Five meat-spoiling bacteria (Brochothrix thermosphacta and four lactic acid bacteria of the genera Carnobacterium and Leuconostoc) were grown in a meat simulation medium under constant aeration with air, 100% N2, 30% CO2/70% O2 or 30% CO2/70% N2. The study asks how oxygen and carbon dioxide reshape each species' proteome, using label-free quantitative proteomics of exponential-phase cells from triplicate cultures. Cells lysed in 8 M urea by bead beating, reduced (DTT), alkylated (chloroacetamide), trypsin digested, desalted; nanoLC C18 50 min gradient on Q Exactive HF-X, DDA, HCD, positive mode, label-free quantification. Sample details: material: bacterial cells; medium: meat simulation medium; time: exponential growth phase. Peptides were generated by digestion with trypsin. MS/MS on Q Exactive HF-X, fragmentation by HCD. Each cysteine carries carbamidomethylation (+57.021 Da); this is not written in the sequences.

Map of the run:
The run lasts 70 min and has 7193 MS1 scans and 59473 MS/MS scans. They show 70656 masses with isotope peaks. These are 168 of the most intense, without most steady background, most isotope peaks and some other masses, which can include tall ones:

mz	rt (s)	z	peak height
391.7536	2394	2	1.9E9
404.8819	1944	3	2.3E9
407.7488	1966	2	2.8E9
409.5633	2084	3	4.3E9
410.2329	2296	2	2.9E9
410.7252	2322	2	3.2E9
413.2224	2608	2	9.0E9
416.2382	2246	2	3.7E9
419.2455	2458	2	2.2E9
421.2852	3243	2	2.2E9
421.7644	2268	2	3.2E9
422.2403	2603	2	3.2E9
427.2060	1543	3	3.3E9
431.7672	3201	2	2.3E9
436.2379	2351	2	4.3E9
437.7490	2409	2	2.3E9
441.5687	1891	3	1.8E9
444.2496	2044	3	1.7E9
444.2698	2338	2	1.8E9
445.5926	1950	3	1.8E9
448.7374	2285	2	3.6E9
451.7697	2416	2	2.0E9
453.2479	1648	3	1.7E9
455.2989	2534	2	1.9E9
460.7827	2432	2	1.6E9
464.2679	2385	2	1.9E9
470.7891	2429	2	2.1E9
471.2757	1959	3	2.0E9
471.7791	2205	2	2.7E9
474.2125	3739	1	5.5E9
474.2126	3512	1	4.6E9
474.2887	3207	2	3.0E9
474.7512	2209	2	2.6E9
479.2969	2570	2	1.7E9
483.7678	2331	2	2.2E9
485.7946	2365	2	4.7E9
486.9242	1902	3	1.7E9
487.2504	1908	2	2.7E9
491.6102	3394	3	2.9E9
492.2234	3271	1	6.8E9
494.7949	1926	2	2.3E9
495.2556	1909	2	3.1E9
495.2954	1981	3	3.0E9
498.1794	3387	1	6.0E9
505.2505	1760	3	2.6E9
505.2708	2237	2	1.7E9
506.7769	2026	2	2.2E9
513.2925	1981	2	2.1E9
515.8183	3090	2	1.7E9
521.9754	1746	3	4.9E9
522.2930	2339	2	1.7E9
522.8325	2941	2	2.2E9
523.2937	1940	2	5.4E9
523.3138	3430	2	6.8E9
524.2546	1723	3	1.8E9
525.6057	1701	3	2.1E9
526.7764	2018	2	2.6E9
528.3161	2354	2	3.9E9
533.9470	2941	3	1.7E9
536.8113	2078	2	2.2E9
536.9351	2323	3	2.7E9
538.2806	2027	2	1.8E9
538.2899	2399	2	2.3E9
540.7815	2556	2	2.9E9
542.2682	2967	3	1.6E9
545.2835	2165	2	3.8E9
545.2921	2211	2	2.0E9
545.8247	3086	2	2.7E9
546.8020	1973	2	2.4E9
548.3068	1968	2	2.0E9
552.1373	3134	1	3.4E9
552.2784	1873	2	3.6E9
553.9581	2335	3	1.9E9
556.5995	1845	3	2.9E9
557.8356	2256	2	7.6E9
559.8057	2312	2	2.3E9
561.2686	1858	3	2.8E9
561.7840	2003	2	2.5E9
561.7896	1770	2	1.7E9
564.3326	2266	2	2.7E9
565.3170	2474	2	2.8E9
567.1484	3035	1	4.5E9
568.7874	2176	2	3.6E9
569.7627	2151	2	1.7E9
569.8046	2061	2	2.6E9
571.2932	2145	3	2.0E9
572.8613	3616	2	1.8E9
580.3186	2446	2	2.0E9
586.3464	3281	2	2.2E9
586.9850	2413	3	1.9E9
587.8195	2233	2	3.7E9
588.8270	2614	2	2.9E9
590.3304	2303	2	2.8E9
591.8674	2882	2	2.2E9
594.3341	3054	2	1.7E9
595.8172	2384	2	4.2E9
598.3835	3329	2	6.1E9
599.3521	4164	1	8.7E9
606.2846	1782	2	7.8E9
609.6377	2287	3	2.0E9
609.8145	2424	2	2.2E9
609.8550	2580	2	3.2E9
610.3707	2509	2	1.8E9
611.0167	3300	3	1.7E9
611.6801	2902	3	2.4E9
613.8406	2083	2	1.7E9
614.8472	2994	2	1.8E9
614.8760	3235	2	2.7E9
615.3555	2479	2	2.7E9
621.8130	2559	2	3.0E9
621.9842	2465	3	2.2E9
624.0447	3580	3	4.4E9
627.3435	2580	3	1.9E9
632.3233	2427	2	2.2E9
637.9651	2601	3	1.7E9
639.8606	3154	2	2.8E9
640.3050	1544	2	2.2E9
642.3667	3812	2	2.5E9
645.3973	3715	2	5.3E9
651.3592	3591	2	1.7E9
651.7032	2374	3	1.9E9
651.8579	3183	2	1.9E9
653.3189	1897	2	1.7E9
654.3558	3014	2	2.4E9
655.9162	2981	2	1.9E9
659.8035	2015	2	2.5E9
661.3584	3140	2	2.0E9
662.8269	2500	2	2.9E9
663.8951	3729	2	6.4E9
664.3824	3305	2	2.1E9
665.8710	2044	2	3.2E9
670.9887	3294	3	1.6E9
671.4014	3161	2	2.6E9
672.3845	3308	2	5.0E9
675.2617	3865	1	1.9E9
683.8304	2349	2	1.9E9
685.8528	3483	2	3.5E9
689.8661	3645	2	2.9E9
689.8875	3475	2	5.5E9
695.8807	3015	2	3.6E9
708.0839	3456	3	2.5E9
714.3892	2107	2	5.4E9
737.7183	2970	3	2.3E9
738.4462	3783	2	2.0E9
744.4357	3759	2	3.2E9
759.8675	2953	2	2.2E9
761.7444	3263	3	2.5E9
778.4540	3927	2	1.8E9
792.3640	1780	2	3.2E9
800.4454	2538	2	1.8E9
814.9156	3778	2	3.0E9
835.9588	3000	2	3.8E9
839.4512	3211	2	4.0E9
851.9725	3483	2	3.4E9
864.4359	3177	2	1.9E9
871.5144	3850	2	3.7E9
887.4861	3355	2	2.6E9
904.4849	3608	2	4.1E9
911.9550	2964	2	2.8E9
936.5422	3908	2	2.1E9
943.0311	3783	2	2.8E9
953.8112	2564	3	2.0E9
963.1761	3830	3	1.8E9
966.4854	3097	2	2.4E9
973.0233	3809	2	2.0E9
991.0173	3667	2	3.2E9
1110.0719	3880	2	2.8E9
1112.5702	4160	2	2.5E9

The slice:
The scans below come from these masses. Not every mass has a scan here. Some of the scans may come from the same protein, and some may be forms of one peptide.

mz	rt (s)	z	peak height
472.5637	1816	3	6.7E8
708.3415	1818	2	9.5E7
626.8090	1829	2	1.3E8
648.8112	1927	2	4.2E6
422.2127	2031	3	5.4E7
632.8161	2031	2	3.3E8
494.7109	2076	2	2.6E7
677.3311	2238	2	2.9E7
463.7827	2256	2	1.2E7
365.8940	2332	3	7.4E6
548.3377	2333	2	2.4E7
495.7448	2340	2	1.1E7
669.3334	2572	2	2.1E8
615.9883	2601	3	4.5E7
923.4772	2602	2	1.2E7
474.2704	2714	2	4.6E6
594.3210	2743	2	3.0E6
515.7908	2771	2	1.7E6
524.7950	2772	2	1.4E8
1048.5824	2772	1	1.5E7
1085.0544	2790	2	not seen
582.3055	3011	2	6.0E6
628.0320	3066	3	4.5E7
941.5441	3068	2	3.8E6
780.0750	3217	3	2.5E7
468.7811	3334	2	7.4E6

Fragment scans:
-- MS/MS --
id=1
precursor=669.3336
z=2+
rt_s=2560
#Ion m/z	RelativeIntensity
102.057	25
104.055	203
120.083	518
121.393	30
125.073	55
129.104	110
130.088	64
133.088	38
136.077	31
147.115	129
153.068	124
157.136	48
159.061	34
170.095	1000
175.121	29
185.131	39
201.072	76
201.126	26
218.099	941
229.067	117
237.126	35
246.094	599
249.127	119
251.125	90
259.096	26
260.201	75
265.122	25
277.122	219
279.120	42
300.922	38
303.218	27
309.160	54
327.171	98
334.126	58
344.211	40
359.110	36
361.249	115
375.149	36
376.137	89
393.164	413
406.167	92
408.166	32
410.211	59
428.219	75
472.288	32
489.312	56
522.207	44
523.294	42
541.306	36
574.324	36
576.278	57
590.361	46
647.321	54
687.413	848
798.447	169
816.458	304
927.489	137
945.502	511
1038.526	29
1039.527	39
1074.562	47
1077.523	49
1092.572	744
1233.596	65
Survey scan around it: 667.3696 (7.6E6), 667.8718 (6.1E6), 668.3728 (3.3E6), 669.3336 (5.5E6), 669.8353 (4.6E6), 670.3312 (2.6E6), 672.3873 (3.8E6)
Rank 1: NMFEEPTQTLK [confident]
Protein: Pyruvate dehydrogenase E1 component subunit alpha (pdhA, A0A2R8A0V9)
Annotated peaks:
218.099  a2
687.413  y6
1092.572  y9
246.094  b2
120.083  F immonium
945.502  y8
393.164  b3
816.458  y7
277.122  int. FE
104.055  M immonium
798.447  y7-H2O
927.489  y8-H2O
147.115  y1
249.127  int. FE-CO
229.067  b2-NH3
361.249  y3
129.104  y1-H2O
327.171  int. PTQ
406.167  int. FEE
251.125  int. MF-CO
376.137  b3-NH3
428.219  int. PTQT
260.201  y2
130.088  y1-NH3
489.312  y4
309.160  int. PTQ-H2O
1074.562  y9-H2O
590.361  y5
522.207  b4
279.120  int. MF
344.211  y6++
375.149  b3-H2O
541.306  int. PTQTL
408.166  int. MFE
259.096  int. EE
102.057  E immonium

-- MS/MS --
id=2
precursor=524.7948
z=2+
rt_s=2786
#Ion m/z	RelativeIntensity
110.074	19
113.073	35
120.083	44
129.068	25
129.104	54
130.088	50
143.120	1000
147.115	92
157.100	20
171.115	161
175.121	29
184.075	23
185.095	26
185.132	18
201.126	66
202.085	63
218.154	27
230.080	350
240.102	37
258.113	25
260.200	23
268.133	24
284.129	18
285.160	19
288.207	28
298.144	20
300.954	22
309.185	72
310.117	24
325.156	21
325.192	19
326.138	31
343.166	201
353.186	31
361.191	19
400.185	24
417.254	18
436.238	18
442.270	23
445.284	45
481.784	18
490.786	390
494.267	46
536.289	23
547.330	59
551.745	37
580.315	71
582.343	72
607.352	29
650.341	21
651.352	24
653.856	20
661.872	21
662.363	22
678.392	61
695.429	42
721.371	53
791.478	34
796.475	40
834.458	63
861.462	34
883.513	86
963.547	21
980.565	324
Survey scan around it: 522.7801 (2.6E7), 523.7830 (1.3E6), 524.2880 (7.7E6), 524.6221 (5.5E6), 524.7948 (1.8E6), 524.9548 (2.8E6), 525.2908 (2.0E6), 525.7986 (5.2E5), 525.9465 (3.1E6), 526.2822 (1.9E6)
Rank 1: EQIAIFEAK [probable]
Protein: Pyruvate dehydrogenase E1 component subunit alpha (pdhA, A0A2R8A0V9)
Annotated peaks:
147.115  y1
201.126  y2-NH3
678.392  y6
129.104  y1-H2O
130.088  y1-NH3
494.267  y4
120.083  F immonium
240.102  b2-H2O
791.478  y7
353.186  b3-H2O
607.352  y5
218.154  y2
258.113  b2

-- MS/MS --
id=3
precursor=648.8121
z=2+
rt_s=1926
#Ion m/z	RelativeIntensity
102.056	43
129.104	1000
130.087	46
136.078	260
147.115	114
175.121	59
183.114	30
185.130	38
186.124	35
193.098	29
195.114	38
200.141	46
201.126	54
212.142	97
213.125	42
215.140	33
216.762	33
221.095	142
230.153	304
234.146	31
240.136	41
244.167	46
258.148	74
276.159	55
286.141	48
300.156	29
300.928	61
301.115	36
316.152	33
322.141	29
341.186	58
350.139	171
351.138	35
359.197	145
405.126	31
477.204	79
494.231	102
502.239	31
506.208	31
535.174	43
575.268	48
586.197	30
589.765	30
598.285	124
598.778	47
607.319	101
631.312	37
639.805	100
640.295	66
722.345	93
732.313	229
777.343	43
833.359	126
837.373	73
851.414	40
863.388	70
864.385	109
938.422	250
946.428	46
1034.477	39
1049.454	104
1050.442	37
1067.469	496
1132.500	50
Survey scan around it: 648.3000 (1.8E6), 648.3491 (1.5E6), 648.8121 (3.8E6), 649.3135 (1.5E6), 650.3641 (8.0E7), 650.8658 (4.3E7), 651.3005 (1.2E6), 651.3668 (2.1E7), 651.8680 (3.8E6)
Rank 1: TKETDDIW[+31.9898]EK [probable]
Protein: Pyruvate dehydrogenase E1 component subunit alpha (pdhA, A0A2R8A0V9)
Annotated peaks:
129.104  y1-H2O
1067.469  y8
230.153  b2
938.422  y7
359.197  b3
598.285  y9++
147.115  y1
1049.454  y8-H2O
494.231  y3
607.319  y4
639.805  prec-H2O++
212.142  b2-H2O
722.345  y5
477.204  y3-NH3
258.148  y2-H2O
837.373  y6
640.295  prec-NH3++
341.186  b3-H2O
276.159  y2
1132.500  b9-H2O
130.087  y1-NH3
102.056  E immonium
213.125  b2-NH3
1050.442  y8-NH3

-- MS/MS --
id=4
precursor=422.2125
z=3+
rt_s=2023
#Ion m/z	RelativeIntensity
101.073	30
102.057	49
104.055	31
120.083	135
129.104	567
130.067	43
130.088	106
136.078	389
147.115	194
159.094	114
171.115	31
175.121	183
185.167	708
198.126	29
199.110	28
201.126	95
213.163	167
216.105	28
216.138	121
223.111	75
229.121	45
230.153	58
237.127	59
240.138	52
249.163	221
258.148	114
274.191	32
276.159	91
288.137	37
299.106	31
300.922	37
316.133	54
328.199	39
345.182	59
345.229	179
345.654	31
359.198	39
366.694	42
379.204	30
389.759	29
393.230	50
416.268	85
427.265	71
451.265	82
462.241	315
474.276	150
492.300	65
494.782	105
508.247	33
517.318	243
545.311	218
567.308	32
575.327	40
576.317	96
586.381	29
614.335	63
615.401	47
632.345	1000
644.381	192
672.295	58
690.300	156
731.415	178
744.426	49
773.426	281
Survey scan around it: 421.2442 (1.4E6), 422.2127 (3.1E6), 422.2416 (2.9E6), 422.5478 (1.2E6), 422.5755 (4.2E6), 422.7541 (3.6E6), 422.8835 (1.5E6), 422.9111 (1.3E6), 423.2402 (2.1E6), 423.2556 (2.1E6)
Against scan 3, this peptide measures about 31.99 Da lighter. Shared peaks include that scan's b2, b3, y1 and y2. Shifted by that mass: that scan's y3 to 462.241, y4 to 575.327.
Rank 1: TKETDDIWEK [confident]
Protein: Pyruvate dehydrogenase E1 component subunit alpha (pdhA, A0A2R8A0V9)
Annotated peaks:
129.104  y1-H2O
462.241  y3
147.115  y1
690.300  b6
159.094  W immonium
258.148  y2-H2O
130.088  y1-NH3
276.159  y2
223.111  y3-NH3++
672.295  b6-H2O
230.153  b2
102.057  E immonium
575.327  y4
359.198  b3
345.654  b6++

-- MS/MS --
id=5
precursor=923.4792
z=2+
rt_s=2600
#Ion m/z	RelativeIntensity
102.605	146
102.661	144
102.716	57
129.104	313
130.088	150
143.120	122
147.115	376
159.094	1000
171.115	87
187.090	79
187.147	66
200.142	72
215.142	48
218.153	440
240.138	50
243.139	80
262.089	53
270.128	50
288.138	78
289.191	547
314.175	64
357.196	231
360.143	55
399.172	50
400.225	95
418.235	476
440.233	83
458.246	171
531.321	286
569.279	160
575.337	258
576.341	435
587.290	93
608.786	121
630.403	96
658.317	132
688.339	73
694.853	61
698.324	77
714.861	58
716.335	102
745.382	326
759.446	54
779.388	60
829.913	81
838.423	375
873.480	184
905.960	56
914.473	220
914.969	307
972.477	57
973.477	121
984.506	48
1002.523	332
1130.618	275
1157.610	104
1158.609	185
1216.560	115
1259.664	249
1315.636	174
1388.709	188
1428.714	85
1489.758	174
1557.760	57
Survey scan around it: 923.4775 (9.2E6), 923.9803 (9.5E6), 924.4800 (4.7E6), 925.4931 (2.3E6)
Rank 1: GLWTEEKENEVIEAAK [confident]
Protein: Pyruvate dehydrogenase E1 component subunit alpha (pdhA, A0A2R8A0V9)
Annotated peaks:
159.094  W immonium
289.191  y3
418.235  y4
218.153  y2
147.115  y1
838.423  y14++
1002.523  y9
745.382  y13++
129.104  y1-H2O
914.969  prec-NH3++
531.321  y5
1130.618  y10
1259.664  y11
357.196  b3
914.473  prec-H2O++
1388.709  y12
873.480  y8
1315.636  b11
1489.758  y13
458.246  b4
569.279  b5-H2O
130.088  y1-NH3
658.317  b11++
143.120  a2
608.786  b10++
973.477  b8
1216.560  b10
716.335  b6
400.225  y4-H2O
587.290  b5
171.115  b2
1428.714  b12
440.233  b4-H2O
829.913  y14-NH3++
243.139  int. IE
288.138  int. WT
698.324  b6-H2O
688.339  a6
200.142  y2-H2O
314.175  int. IEA
694.853  y12++
779.388  b13++
714.861  b12++
1557.760  b13
360.143  int. TEE
270.128  int. WT-H2O
984.506  y9-H2O
215.142  int. IE-CO

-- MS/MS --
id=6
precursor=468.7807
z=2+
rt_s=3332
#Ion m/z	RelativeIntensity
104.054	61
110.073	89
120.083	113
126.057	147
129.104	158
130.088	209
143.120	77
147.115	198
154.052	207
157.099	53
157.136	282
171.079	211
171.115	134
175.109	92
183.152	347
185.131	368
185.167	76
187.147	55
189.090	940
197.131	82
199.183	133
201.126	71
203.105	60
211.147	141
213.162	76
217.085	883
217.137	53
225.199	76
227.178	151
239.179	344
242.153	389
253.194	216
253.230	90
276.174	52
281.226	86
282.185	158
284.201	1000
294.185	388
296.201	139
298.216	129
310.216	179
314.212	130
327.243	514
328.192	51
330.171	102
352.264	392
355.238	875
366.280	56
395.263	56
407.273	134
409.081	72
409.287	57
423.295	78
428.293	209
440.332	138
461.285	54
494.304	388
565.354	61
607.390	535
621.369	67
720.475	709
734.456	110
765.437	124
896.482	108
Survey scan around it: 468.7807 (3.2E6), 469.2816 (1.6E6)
Rank 1: SEILSLFK [confident]
Protein: Deoxyribodipyrimidine photo-lyase (CKN69_08580, A0A7Z8CZ13)
Annotated peaks:
189.090  a2
217.085  b2
720.475  y6
607.390  y5
494.304  y4
294.185  y2
130.088  y1-NH3
147.115  y1
129.104  y1-H2O
296.201  int. ILS-H2O
407.273  y3
314.212  int. ILS
120.083  F immonium
330.171  b3
461.285  int. LSLF
276.174  y2-H2O

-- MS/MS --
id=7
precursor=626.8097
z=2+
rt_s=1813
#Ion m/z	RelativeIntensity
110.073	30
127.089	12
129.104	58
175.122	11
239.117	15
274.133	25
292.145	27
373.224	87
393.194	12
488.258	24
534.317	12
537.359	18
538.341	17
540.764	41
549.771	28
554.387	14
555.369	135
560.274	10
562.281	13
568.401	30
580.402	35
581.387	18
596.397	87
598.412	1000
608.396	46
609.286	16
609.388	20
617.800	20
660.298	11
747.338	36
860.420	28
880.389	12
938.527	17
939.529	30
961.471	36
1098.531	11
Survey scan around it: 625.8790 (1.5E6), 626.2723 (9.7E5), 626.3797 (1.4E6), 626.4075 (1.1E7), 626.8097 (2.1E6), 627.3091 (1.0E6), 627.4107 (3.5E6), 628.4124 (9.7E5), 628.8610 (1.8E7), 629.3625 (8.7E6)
Rank 1: GPHTLSGDDPTR [confident]
Protein: Pyruvate dehydrogenase E1 component subunit alpha (pdhA, A0A2R8A0V9)
Annotated peaks:
373.224  y3
540.764  y10-H2O++
747.338  y7
961.471  y9
110.073  H immonium
549.771  y10++
860.420  y8
292.145  b3
274.133  b3-H2O
488.258  y4
617.800  prec-H2O++
393.194  b4
127.089  a2
880.389  b9
1098.531  y10
660.298  y6
175.122  y1

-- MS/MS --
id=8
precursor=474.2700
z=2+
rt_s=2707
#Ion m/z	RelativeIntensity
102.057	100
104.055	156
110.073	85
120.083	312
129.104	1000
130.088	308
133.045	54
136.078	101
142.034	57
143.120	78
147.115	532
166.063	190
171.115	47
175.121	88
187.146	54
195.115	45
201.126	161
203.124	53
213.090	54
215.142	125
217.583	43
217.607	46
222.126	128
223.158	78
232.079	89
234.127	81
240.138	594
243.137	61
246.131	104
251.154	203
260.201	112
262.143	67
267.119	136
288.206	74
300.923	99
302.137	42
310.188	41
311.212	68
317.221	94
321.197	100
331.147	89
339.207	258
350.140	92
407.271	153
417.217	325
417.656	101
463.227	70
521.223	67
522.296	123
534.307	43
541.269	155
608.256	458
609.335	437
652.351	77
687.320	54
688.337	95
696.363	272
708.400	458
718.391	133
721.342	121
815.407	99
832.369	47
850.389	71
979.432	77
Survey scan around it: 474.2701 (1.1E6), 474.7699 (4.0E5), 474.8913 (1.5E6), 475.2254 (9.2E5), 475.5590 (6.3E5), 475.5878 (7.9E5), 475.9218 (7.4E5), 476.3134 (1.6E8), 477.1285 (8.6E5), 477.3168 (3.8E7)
Rank 1: [-17.0265]-QKVSDFLK [confident]
Protein: Pyruvate dehydrogenase E1 component subunit alpha (pdhA, A0A2R8A0V9)
Annotated peaks:
129.104  y1-H2O
240.138  b2
147.115  y1
708.400  y6
609.335  y5
120.083  F immonium
130.088  y1-NH3
339.207  b3
541.269  b5
407.271  y3
222.126  b2-H2O
522.296  y4
260.201  y2
321.197  b3-H2O
688.337  b6
350.140  int. SDF
463.227  int. SDFL
311.212  a3
302.137  int. VSD

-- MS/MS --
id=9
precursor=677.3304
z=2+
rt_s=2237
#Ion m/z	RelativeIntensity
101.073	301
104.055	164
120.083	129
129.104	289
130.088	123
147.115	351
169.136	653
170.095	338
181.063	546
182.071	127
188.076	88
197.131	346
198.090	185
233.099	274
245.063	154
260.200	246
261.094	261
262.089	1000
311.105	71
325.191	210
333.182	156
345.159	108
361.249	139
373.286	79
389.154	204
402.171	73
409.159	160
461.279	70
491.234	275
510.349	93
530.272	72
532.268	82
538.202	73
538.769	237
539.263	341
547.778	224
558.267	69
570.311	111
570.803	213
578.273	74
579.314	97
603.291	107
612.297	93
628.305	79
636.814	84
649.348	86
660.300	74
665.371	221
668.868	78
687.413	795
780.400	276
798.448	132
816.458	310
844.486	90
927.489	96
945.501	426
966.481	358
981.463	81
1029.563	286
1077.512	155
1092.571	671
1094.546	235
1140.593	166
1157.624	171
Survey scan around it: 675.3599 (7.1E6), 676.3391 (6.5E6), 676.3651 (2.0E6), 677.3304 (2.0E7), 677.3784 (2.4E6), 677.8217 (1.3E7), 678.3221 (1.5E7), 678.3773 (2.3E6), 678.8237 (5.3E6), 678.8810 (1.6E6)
Against scan 1, the neutral mass is about 15.99 Da heavier. Shared peaks include scan 1's y1, y2, y3, y6, y7, y8 and y9. Moved by the same mass: that scan's b2 to 262.089, b3 to 409.159, b4 to 538.202.
Rank 1: NM[+15.9949]FEEPTQTLK [confident]
Protein: Pyruvate dehydrogenase E1 component subunit alpha (pdhA, A0A2R8A0V9)
Annotated peaks:
262.089  b2
687.413  y6
1092.571  y9
945.501  y8
147.115  y1
816.458  y7
101.073  Q immonium
129.104  y1-H2O
260.200  y2
198.090  b2-CH4SO
104.055  M immonium
409.159  b3
245.063  b2-NH3
361.249  y3
798.448  y7-H2O
120.083  F immonium
130.088  y1-NH3
345.159  b3-CH4SO
927.489  y8-H2O
538.202  b4

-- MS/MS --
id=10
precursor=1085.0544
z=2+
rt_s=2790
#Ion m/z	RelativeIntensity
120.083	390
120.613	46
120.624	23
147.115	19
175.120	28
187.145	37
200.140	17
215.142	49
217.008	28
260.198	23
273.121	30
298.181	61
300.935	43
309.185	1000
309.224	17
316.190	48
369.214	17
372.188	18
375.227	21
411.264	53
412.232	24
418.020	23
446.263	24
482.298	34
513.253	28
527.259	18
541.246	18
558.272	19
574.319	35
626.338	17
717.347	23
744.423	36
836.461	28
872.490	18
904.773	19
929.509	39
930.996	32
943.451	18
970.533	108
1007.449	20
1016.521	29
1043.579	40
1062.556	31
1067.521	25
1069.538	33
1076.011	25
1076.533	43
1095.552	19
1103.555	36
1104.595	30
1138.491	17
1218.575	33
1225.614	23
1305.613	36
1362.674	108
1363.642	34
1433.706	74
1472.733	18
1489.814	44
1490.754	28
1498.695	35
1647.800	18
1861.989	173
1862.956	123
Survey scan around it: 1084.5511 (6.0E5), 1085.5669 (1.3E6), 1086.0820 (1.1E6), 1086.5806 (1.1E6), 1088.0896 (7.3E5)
Rank 1: QVGCIIGTDYPEPIVDHQK [probable]
Protein: Deoxyribodipyrimidine photo-lyase (CKN69_08580, A0A7Z8CZ13)
Annotated peaks:
1076.533  prec-NH3++
1498.695  y13
1062.556  y9
836.461  y7
1076.011  prec-H2O++
412.232  y3
1225.614  y10
147.115  y1
558.272  b5
541.246  b5-NH3
527.259  y4
626.338  y5
200.140  a2

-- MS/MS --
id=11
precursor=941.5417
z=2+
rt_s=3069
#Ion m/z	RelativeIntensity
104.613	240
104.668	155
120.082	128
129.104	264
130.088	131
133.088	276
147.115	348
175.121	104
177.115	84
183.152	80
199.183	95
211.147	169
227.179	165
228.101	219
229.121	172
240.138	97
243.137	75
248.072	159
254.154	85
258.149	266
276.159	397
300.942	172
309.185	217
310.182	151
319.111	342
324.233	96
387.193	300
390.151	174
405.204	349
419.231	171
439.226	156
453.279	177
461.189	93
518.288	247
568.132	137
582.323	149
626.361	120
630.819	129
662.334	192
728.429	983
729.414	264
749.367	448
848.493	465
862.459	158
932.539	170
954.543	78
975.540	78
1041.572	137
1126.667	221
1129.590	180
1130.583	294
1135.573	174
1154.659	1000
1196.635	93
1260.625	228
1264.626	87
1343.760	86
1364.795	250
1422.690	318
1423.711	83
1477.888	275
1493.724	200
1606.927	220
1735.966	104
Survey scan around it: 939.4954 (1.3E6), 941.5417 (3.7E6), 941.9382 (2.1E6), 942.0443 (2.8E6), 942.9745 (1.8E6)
Rank 1: LILAEREESIPLIEEK [confident]
Protein: Histidine phosphatase family protein (CKN69_02315, A0A2R8A408)
Annotated peaks:
1154.659  b10
728.429  y6
276.159  y2
405.204  y3
147.115  y1
387.193  y3-H2O
1477.888  b13
258.149  y2-H2O
129.104  y1-H2O
1364.795  b12
518.288  y4
1126.667  a10
1606.927  b14
453.279  int. PLIE
932.539  prec-H2O++
211.147  int. IP
227.179  b2
582.323  int. PLIEE
1041.572  b9
130.088  y1-NH3
626.361  b11++
1735.966  b15
324.233  int. IPL
199.183  a2
183.152  int. IP-CO
954.543  b8
243.137  int. IE

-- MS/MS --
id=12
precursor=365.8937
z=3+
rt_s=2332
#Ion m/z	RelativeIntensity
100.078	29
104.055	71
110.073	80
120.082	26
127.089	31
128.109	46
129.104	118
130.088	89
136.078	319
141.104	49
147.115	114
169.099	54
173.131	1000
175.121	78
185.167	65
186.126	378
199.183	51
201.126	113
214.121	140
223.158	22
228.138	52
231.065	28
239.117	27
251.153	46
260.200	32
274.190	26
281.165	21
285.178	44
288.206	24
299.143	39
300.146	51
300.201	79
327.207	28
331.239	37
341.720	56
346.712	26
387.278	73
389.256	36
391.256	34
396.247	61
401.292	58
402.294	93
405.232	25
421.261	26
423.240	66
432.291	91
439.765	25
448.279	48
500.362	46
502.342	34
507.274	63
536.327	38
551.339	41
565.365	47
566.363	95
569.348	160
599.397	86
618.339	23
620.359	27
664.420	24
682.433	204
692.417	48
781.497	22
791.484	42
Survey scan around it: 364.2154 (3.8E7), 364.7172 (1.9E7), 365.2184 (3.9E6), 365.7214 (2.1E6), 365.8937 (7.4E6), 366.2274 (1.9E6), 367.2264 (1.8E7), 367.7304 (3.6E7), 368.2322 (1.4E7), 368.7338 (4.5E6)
Rank 1: SLNVIHTALK [confident]
Protein: Histidine phosphatase family protein (CKN69_02315, A0A2R8A408)
Annotated peaks:
173.131  a2
186.126  int. NV-CO
682.433  y6
569.348  y5
214.121  int. NV
129.104  y1-H2O
147.115  y1
201.126  b2
432.291  y4
130.088  y1-NH3
110.073  H immonium
423.240  int. IHTA
341.720  y6++
228.138  int. LN
448.279  y8++
251.153  int. IH
285.178  y5++
551.339  y5-H2O
331.239  y3
391.256  y7++
260.200  y2
327.207  int. LNV
239.117  int. HT
439.765  y8-NH3++
664.420  y6-H2O
223.158  int. IH-CO
781.497  y7

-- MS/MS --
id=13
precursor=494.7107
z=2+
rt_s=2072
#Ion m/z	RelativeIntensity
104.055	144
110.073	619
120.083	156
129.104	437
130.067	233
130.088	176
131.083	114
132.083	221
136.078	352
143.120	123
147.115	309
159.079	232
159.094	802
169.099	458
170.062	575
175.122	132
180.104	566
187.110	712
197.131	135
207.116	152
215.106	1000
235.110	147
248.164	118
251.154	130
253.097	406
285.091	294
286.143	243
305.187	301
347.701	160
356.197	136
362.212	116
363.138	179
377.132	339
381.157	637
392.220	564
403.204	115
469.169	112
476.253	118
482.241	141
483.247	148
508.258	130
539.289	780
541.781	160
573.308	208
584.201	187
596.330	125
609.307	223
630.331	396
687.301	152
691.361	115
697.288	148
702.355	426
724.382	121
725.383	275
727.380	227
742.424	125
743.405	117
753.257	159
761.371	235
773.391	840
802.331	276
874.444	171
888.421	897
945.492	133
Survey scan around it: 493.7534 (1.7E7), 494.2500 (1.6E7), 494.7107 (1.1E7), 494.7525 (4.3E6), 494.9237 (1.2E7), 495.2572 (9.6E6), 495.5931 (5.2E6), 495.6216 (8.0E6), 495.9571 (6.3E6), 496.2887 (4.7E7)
Rank 1: WDDTDHLS [probable]
Protein: Histidine phosphatase family protein (CKN69_02315, A0A2R8A408)
Annotated peaks:
159.094  W immonium
110.073  H immonium
802.331  y7
687.301  y6
356.197  y3

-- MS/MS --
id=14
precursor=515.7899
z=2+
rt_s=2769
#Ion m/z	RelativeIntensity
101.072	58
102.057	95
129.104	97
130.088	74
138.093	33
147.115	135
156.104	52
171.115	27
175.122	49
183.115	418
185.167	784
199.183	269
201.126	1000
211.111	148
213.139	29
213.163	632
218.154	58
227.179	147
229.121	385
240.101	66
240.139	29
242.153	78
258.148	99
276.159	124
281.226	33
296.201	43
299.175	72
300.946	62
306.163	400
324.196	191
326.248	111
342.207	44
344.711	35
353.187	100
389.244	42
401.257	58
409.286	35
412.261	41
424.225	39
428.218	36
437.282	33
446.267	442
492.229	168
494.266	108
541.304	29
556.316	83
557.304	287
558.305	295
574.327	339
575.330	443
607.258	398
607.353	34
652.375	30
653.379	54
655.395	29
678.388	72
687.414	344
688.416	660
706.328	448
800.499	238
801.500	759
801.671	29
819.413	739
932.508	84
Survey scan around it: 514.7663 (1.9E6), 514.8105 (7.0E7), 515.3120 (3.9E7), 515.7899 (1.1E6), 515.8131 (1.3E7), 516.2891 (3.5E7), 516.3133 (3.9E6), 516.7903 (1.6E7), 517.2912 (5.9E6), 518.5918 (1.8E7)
Rank 1: [-18.0106]-EQIAIFEAK [possible]
Protein: Pyruvate dehydrogenase E1 component subunit alpha (pdhA, A0A2R8A0V9), if the peptide is right
Annotated peaks:
201.126  y2-NH3
147.115  y1
494.266  y4
353.187  b3
129.104  y1-H2O
102.057  E immonium
130.088  y1-NH3
678.388  y6
240.101  b2
101.072  Q immonium
218.154  y2
424.225  b4
607.353  y5

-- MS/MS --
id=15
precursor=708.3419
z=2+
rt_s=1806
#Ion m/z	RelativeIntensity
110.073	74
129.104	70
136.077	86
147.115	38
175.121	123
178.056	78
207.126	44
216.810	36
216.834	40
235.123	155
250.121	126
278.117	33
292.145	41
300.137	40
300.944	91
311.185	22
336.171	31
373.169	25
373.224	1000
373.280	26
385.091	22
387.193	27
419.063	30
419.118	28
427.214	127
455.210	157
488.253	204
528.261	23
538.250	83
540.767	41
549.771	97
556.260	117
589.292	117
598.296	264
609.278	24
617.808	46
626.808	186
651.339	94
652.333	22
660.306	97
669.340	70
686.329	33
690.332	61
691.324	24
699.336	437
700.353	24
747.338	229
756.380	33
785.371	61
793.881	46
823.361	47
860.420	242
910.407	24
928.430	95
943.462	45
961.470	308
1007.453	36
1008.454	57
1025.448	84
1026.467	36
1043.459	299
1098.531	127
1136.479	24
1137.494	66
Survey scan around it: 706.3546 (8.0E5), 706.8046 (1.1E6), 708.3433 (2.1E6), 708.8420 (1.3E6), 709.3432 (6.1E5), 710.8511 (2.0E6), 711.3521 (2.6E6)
Compared with scan 7, this peptide measures about 163.06 Da heavier. The peaks in common include that scan's y3, y4, y6, y7, y8, y9, y10 and y10++. Shifted by that mass: scan 7's b3 to 455.210 (b4 here), b4 to 556.260 (b5 here), b9 to 1043.459 (b10 here).
Rank 1: YGPHTLSGDDPTR [confident]
Protein: Pyruvate dehydrogenase E1 component subunit alpha (pdhA, A0A2R8A0V9)
Annotated peaks:
373.224  y3
699.336  prec-H2O++
961.470  y9
1043.459  b10
598.296  y11++
860.420  y8
747.338  y7
488.253  y4
626.808  y12++
455.210  b4
235.123  int. PH
427.214  a4
1098.531  y10
175.121  y1
556.260  b5
589.292  y11-H2O++
549.771  y10++
660.306  y6
928.430  b9
651.339  b6-H2O
136.077  Y immonium
1025.448  b10-H2O
538.250  b5-H2O
110.073  H immonium
669.340  b6
617.808  y12-H2O++
943.462  y9-H2O
207.126  int. PH-CO
540.767  y10-H2O++
292.145  int. GPH
300.137  b3-H2O
756.380  b7
336.171  int. PHT
528.261  a5

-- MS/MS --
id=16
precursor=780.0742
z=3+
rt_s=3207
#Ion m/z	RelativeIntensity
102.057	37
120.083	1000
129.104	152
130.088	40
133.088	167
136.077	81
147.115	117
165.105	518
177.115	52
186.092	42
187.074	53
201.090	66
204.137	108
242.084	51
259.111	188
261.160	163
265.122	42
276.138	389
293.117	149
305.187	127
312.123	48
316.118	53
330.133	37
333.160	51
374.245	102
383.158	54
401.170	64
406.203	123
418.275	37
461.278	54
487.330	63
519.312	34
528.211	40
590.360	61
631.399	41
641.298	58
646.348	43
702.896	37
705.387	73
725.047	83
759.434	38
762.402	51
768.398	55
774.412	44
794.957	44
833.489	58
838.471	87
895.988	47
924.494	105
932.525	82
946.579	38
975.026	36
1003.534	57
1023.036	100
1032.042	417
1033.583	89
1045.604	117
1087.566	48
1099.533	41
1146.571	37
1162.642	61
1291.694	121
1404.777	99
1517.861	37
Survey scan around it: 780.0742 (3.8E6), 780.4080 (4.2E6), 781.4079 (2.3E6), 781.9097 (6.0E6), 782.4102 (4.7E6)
Rank 1: FQGGTGDSALLEESLKDATLTGK [confident]
Protein: Histidine phosphatase family protein (CKN69_02315, A0A2R8A408)
Annotated peaks:
120.083  F immonium
1032.042  y21++
276.138  b2
259.111  b2-NH3
129.104  y1-H2O
305.187  y3
1291.694  y12
147.115  y1
204.137  y2
924.494  y18++
1023.036  y21-H2O++
1404.777  y13
838.471  y16++
705.387  y7
590.360  y6
1162.642  y11
833.489  y8
1003.534  y20++
187.074  int. DA
333.160  b3
1087.566  y22-NH3++
895.988  y17++
794.957  y15++
646.348  y12++
186.092  int. QG
130.088  y1-NH3
759.434  y14++
946.579  y9
702.896  y13++
102.057  E immonium
418.275  y4
1517.861  y14
975.026  y19++
Probably co-isolated: EAEAILDSVGITVNK, 2+, precursor 779.93. Ions: b2 201.090, y2 261.160, b3 330.133, b4 401.170, y4 461.278, y10 1045.604

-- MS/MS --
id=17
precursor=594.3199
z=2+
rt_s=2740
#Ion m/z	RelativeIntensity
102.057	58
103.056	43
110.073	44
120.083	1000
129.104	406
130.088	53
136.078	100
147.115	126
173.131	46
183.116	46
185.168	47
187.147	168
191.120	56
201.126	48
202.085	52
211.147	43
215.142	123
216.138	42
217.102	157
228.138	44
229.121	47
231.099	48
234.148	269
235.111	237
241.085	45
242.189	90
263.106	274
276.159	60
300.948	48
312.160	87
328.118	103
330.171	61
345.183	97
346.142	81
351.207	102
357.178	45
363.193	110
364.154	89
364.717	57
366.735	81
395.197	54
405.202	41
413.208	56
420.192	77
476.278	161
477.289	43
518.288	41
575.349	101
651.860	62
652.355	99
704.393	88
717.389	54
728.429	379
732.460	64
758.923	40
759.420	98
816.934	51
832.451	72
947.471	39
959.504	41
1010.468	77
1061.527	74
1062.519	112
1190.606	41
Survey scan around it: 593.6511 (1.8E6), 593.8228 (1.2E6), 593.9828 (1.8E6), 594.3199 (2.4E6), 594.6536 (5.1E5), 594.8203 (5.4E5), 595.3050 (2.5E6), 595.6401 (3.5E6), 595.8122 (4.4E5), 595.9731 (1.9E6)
Rank 1: EESIPLIEEK at M+1 [confident]
Protein: Histidine phosphatase family protein (CKN69_02315, A0A2R8A408)
Annotated peaks:
129.104  y1-H2O
728.429  y6
147.115  y1
328.118  b3-H2O
276.159  y2
102.057  a1
364.717  y6++
130.088  y1-NH3
231.099  a2
241.085  b2-H2O
405.202  y3
518.288  y4

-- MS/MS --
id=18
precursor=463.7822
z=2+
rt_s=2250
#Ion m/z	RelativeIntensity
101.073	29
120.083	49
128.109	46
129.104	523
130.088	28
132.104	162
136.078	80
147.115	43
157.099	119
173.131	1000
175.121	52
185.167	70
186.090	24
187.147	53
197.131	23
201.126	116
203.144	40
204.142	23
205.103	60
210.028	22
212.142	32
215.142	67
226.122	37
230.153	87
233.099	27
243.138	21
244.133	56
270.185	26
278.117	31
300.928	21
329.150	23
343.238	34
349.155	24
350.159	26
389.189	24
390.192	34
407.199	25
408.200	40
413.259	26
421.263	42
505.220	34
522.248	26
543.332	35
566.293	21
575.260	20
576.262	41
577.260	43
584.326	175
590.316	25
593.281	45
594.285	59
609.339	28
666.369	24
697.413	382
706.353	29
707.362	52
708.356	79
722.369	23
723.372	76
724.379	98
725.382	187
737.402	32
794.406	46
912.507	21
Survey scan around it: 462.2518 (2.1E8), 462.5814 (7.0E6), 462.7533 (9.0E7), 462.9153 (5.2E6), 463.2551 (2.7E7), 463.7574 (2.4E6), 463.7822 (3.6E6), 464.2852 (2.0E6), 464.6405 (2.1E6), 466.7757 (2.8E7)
Rank 1: TKLYFVR [confident]
Protein: Histidine phosphatase family protein (CKN69_02315, A0A2R8A408)
Annotated peaks:
697.413  y5
584.326  y4
230.153  b2
136.078  Y immonium
175.121  y1
120.083  F immonium
421.263  y3
343.238  b3
212.142  b2-H2O
413.259  y6++

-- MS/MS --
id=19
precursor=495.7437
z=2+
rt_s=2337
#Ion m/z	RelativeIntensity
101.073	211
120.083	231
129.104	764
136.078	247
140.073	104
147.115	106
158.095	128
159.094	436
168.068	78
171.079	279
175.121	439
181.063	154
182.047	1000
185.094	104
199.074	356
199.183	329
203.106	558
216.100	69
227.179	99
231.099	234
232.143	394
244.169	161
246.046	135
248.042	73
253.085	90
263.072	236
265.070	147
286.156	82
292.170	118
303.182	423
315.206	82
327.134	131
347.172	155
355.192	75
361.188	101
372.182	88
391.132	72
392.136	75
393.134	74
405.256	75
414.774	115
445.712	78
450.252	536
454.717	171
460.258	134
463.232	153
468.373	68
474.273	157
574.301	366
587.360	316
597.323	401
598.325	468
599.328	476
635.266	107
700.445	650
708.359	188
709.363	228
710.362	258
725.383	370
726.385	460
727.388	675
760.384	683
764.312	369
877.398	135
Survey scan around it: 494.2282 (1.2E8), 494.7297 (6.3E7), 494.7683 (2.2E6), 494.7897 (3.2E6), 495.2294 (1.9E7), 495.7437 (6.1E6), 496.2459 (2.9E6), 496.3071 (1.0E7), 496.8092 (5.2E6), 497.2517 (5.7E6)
Rank 1: TEWNLDGR [confident]
Protein: Histidine phosphatase family protein (CKN69_02315, A0A2R8A408)
Annotated peaks:
760.384  y6
203.106  a2
175.121  y1
159.094  W immonium
232.143  y2
574.301  y5
231.099  b2
347.172  y3
460.258  y4
158.095  y1-NH3
372.182  y6-NH3++
Probably co-isolated: DM[+15.9949]QFFGAR, 2+, precursor 494.23. Ions: b2 263.072, y3 303.182, b3 391.132, y4 450.252, y5 597.323, y6 725.383

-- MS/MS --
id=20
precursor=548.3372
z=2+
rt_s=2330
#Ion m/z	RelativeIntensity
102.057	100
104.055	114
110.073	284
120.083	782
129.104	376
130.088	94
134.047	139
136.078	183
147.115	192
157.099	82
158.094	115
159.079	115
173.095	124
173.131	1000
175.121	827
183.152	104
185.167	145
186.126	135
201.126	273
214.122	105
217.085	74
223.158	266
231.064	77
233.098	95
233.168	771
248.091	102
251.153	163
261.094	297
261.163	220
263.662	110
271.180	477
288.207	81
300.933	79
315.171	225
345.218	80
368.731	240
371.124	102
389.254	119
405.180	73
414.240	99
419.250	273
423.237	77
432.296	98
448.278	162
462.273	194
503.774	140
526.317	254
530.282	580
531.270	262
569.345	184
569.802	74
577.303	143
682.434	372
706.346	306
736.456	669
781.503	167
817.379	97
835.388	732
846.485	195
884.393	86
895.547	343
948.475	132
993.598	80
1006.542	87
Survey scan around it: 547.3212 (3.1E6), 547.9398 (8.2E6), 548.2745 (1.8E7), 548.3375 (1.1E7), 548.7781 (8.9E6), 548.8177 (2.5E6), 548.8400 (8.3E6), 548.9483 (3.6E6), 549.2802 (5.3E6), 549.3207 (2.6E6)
The same neutral mass as scan 12, at another charge and at about the same time. Recurring here: that scan's b2, y1, y5, y6, y7 and y8++.
Rank 1: SLNVIHTALK [confident]
Protein: Histidine phosphatase family protein (CKN69_02315, A0A2R8A408)
Annotated peaks:
173.131  a2
129.104  y1-H2O
682.434  y6
895.547  y8
110.073  H immonium
201.126  b2
315.171  b3
147.115  y1
569.345  y5
781.503  y7
448.278  y8++
414.240  b4
130.088  y1-NH3

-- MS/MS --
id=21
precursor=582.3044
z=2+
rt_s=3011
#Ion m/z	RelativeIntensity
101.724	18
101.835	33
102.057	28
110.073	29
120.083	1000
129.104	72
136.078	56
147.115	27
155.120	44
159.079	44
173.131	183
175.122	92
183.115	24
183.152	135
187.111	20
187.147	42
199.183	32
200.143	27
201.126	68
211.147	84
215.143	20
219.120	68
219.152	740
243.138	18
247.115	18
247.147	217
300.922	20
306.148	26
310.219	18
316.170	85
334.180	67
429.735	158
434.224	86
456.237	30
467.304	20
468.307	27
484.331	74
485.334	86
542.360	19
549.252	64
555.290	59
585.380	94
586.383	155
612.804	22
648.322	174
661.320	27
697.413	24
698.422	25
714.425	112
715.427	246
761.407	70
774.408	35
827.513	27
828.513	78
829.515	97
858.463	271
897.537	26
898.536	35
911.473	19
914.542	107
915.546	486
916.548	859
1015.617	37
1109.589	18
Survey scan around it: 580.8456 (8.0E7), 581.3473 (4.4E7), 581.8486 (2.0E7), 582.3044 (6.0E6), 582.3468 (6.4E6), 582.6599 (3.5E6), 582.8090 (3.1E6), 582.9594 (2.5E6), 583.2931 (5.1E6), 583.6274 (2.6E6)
Rank 1: TGFPIVDAGMR [confident]
Protein: Deoxyribodipyrimidine photo-lyase (CKN69_08580, A0A7Z8CZ13)
Annotated peaks:
120.083  F immonium
858.463  y8
648.322  y6
429.735  y8++
175.122  y1
434.224  y4
761.407  y7
549.252  y5
159.079  b2
306.148  b3
310.219  int. PIV
Probably co-isolated: FVSIETPIVR, 2+, precursor 580.85. Ions: b2 247.147, b3 334.180, y4 484.331, y5 585.380, y6 714.425, y7 827.513, y8 914.542

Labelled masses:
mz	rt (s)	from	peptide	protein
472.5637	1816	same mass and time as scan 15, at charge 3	YGPHTLSGDDPTR	pdhA
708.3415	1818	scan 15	YGPHTLSGDDPTR	pdhA
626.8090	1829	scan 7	GPHTLSGDDPTR	pdhA
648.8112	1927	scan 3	TKETDDIW[+31.9898]EK	pdhA
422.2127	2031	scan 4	TKETDDIWEK	pdhA
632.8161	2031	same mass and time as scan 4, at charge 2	TKETDDIWEK	pdhA
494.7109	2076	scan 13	WDDTDHLS	Histidine phosphatase family protein (A0A2R8A408)
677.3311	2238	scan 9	NM[+15.9949]FEEPTQTLK	pdhA
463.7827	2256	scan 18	TKLYFVR	Histidine phosphatase family protein (A0A2R8A408)
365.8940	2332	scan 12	SLNVIHTALK	Histidine phosphatase family protein (A0A2R8A408)
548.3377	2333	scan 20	SLNVIHTALK	Histidine phosphatase family protein (A0A2R8A408)
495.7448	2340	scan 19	TEWNLDGR	Histidine phosphatase family protein (A0A2R8A408)
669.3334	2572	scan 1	NMFEEPTQTLK	pdhA
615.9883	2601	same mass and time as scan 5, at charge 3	GLWTEEKENEVIEAAK	pdhA
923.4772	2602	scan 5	GLWTEEKENEVIEAAK	pdhA
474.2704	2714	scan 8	[-17.0265]-QKVSDFLK	pdhA
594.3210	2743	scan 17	EESIPLIEEK at M+1	Histidine phosphatase family protein (A0A2R8A408)
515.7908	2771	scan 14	[-18.0106]-EQIAIFEAK (only a guess)	pdhA, if the peptide is right
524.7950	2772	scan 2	EQIAIFEAK	pdhA
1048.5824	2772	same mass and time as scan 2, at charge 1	EQIAIFEAK	pdhA
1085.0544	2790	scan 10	QVGCIIGTDYPEPIVDHQK	Deoxyribodipyrimidine photo-lyase (A0A7Z8CZ13)
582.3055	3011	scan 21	TGFPIVDAGMR	Deoxyribodipyrimidine photo-lyase (A0A7Z8CZ13)
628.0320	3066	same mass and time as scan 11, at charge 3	LILAEREESIPLIEEK	Histidine phosphatase family protein (A0A2R8A408)
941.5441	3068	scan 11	LILAEREESIPLIEEK	Histidine phosphatase family protein (A0A2R8A408)
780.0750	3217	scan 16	FQGGTGDSALLEESLKDATLTGK	Histidine phosphatase family protein (A0A2R8A408)
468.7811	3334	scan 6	SEILSLFK	Deoxyribodipyrimidine photo-lyase (A0A7Z8CZ13)

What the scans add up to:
- Scans 1, 2, 3, 4, 5, 7, 8, 9 and 15: 7 peptides of Pyruvate dehydrogenase E1 component subunit alpha (pdhA, A0A2R8A0V9). These scans cover residues 270-282, 285-294, 309-324 and 340-367 of its 370 residues. Scan 14 may belong here too.
- Scans 6, 10 and 21: 3 peptides of Deoxyribodipyrimidine photo-lyase (CKN69_08580, A0A7Z8CZ13). These scans cover residues 322-332, 444-462 and 465-472 of its 474 residues.
- Scans 11, 12, 13, 16, 17, 18, 19 and 20: 7 peptides of Histidine phosphatase family protein (CKN69_02315, A0A2R8A408). These scans cover residues 2-8, 12-42, 66-81, 134-143 and 200-207 of its 207 residues.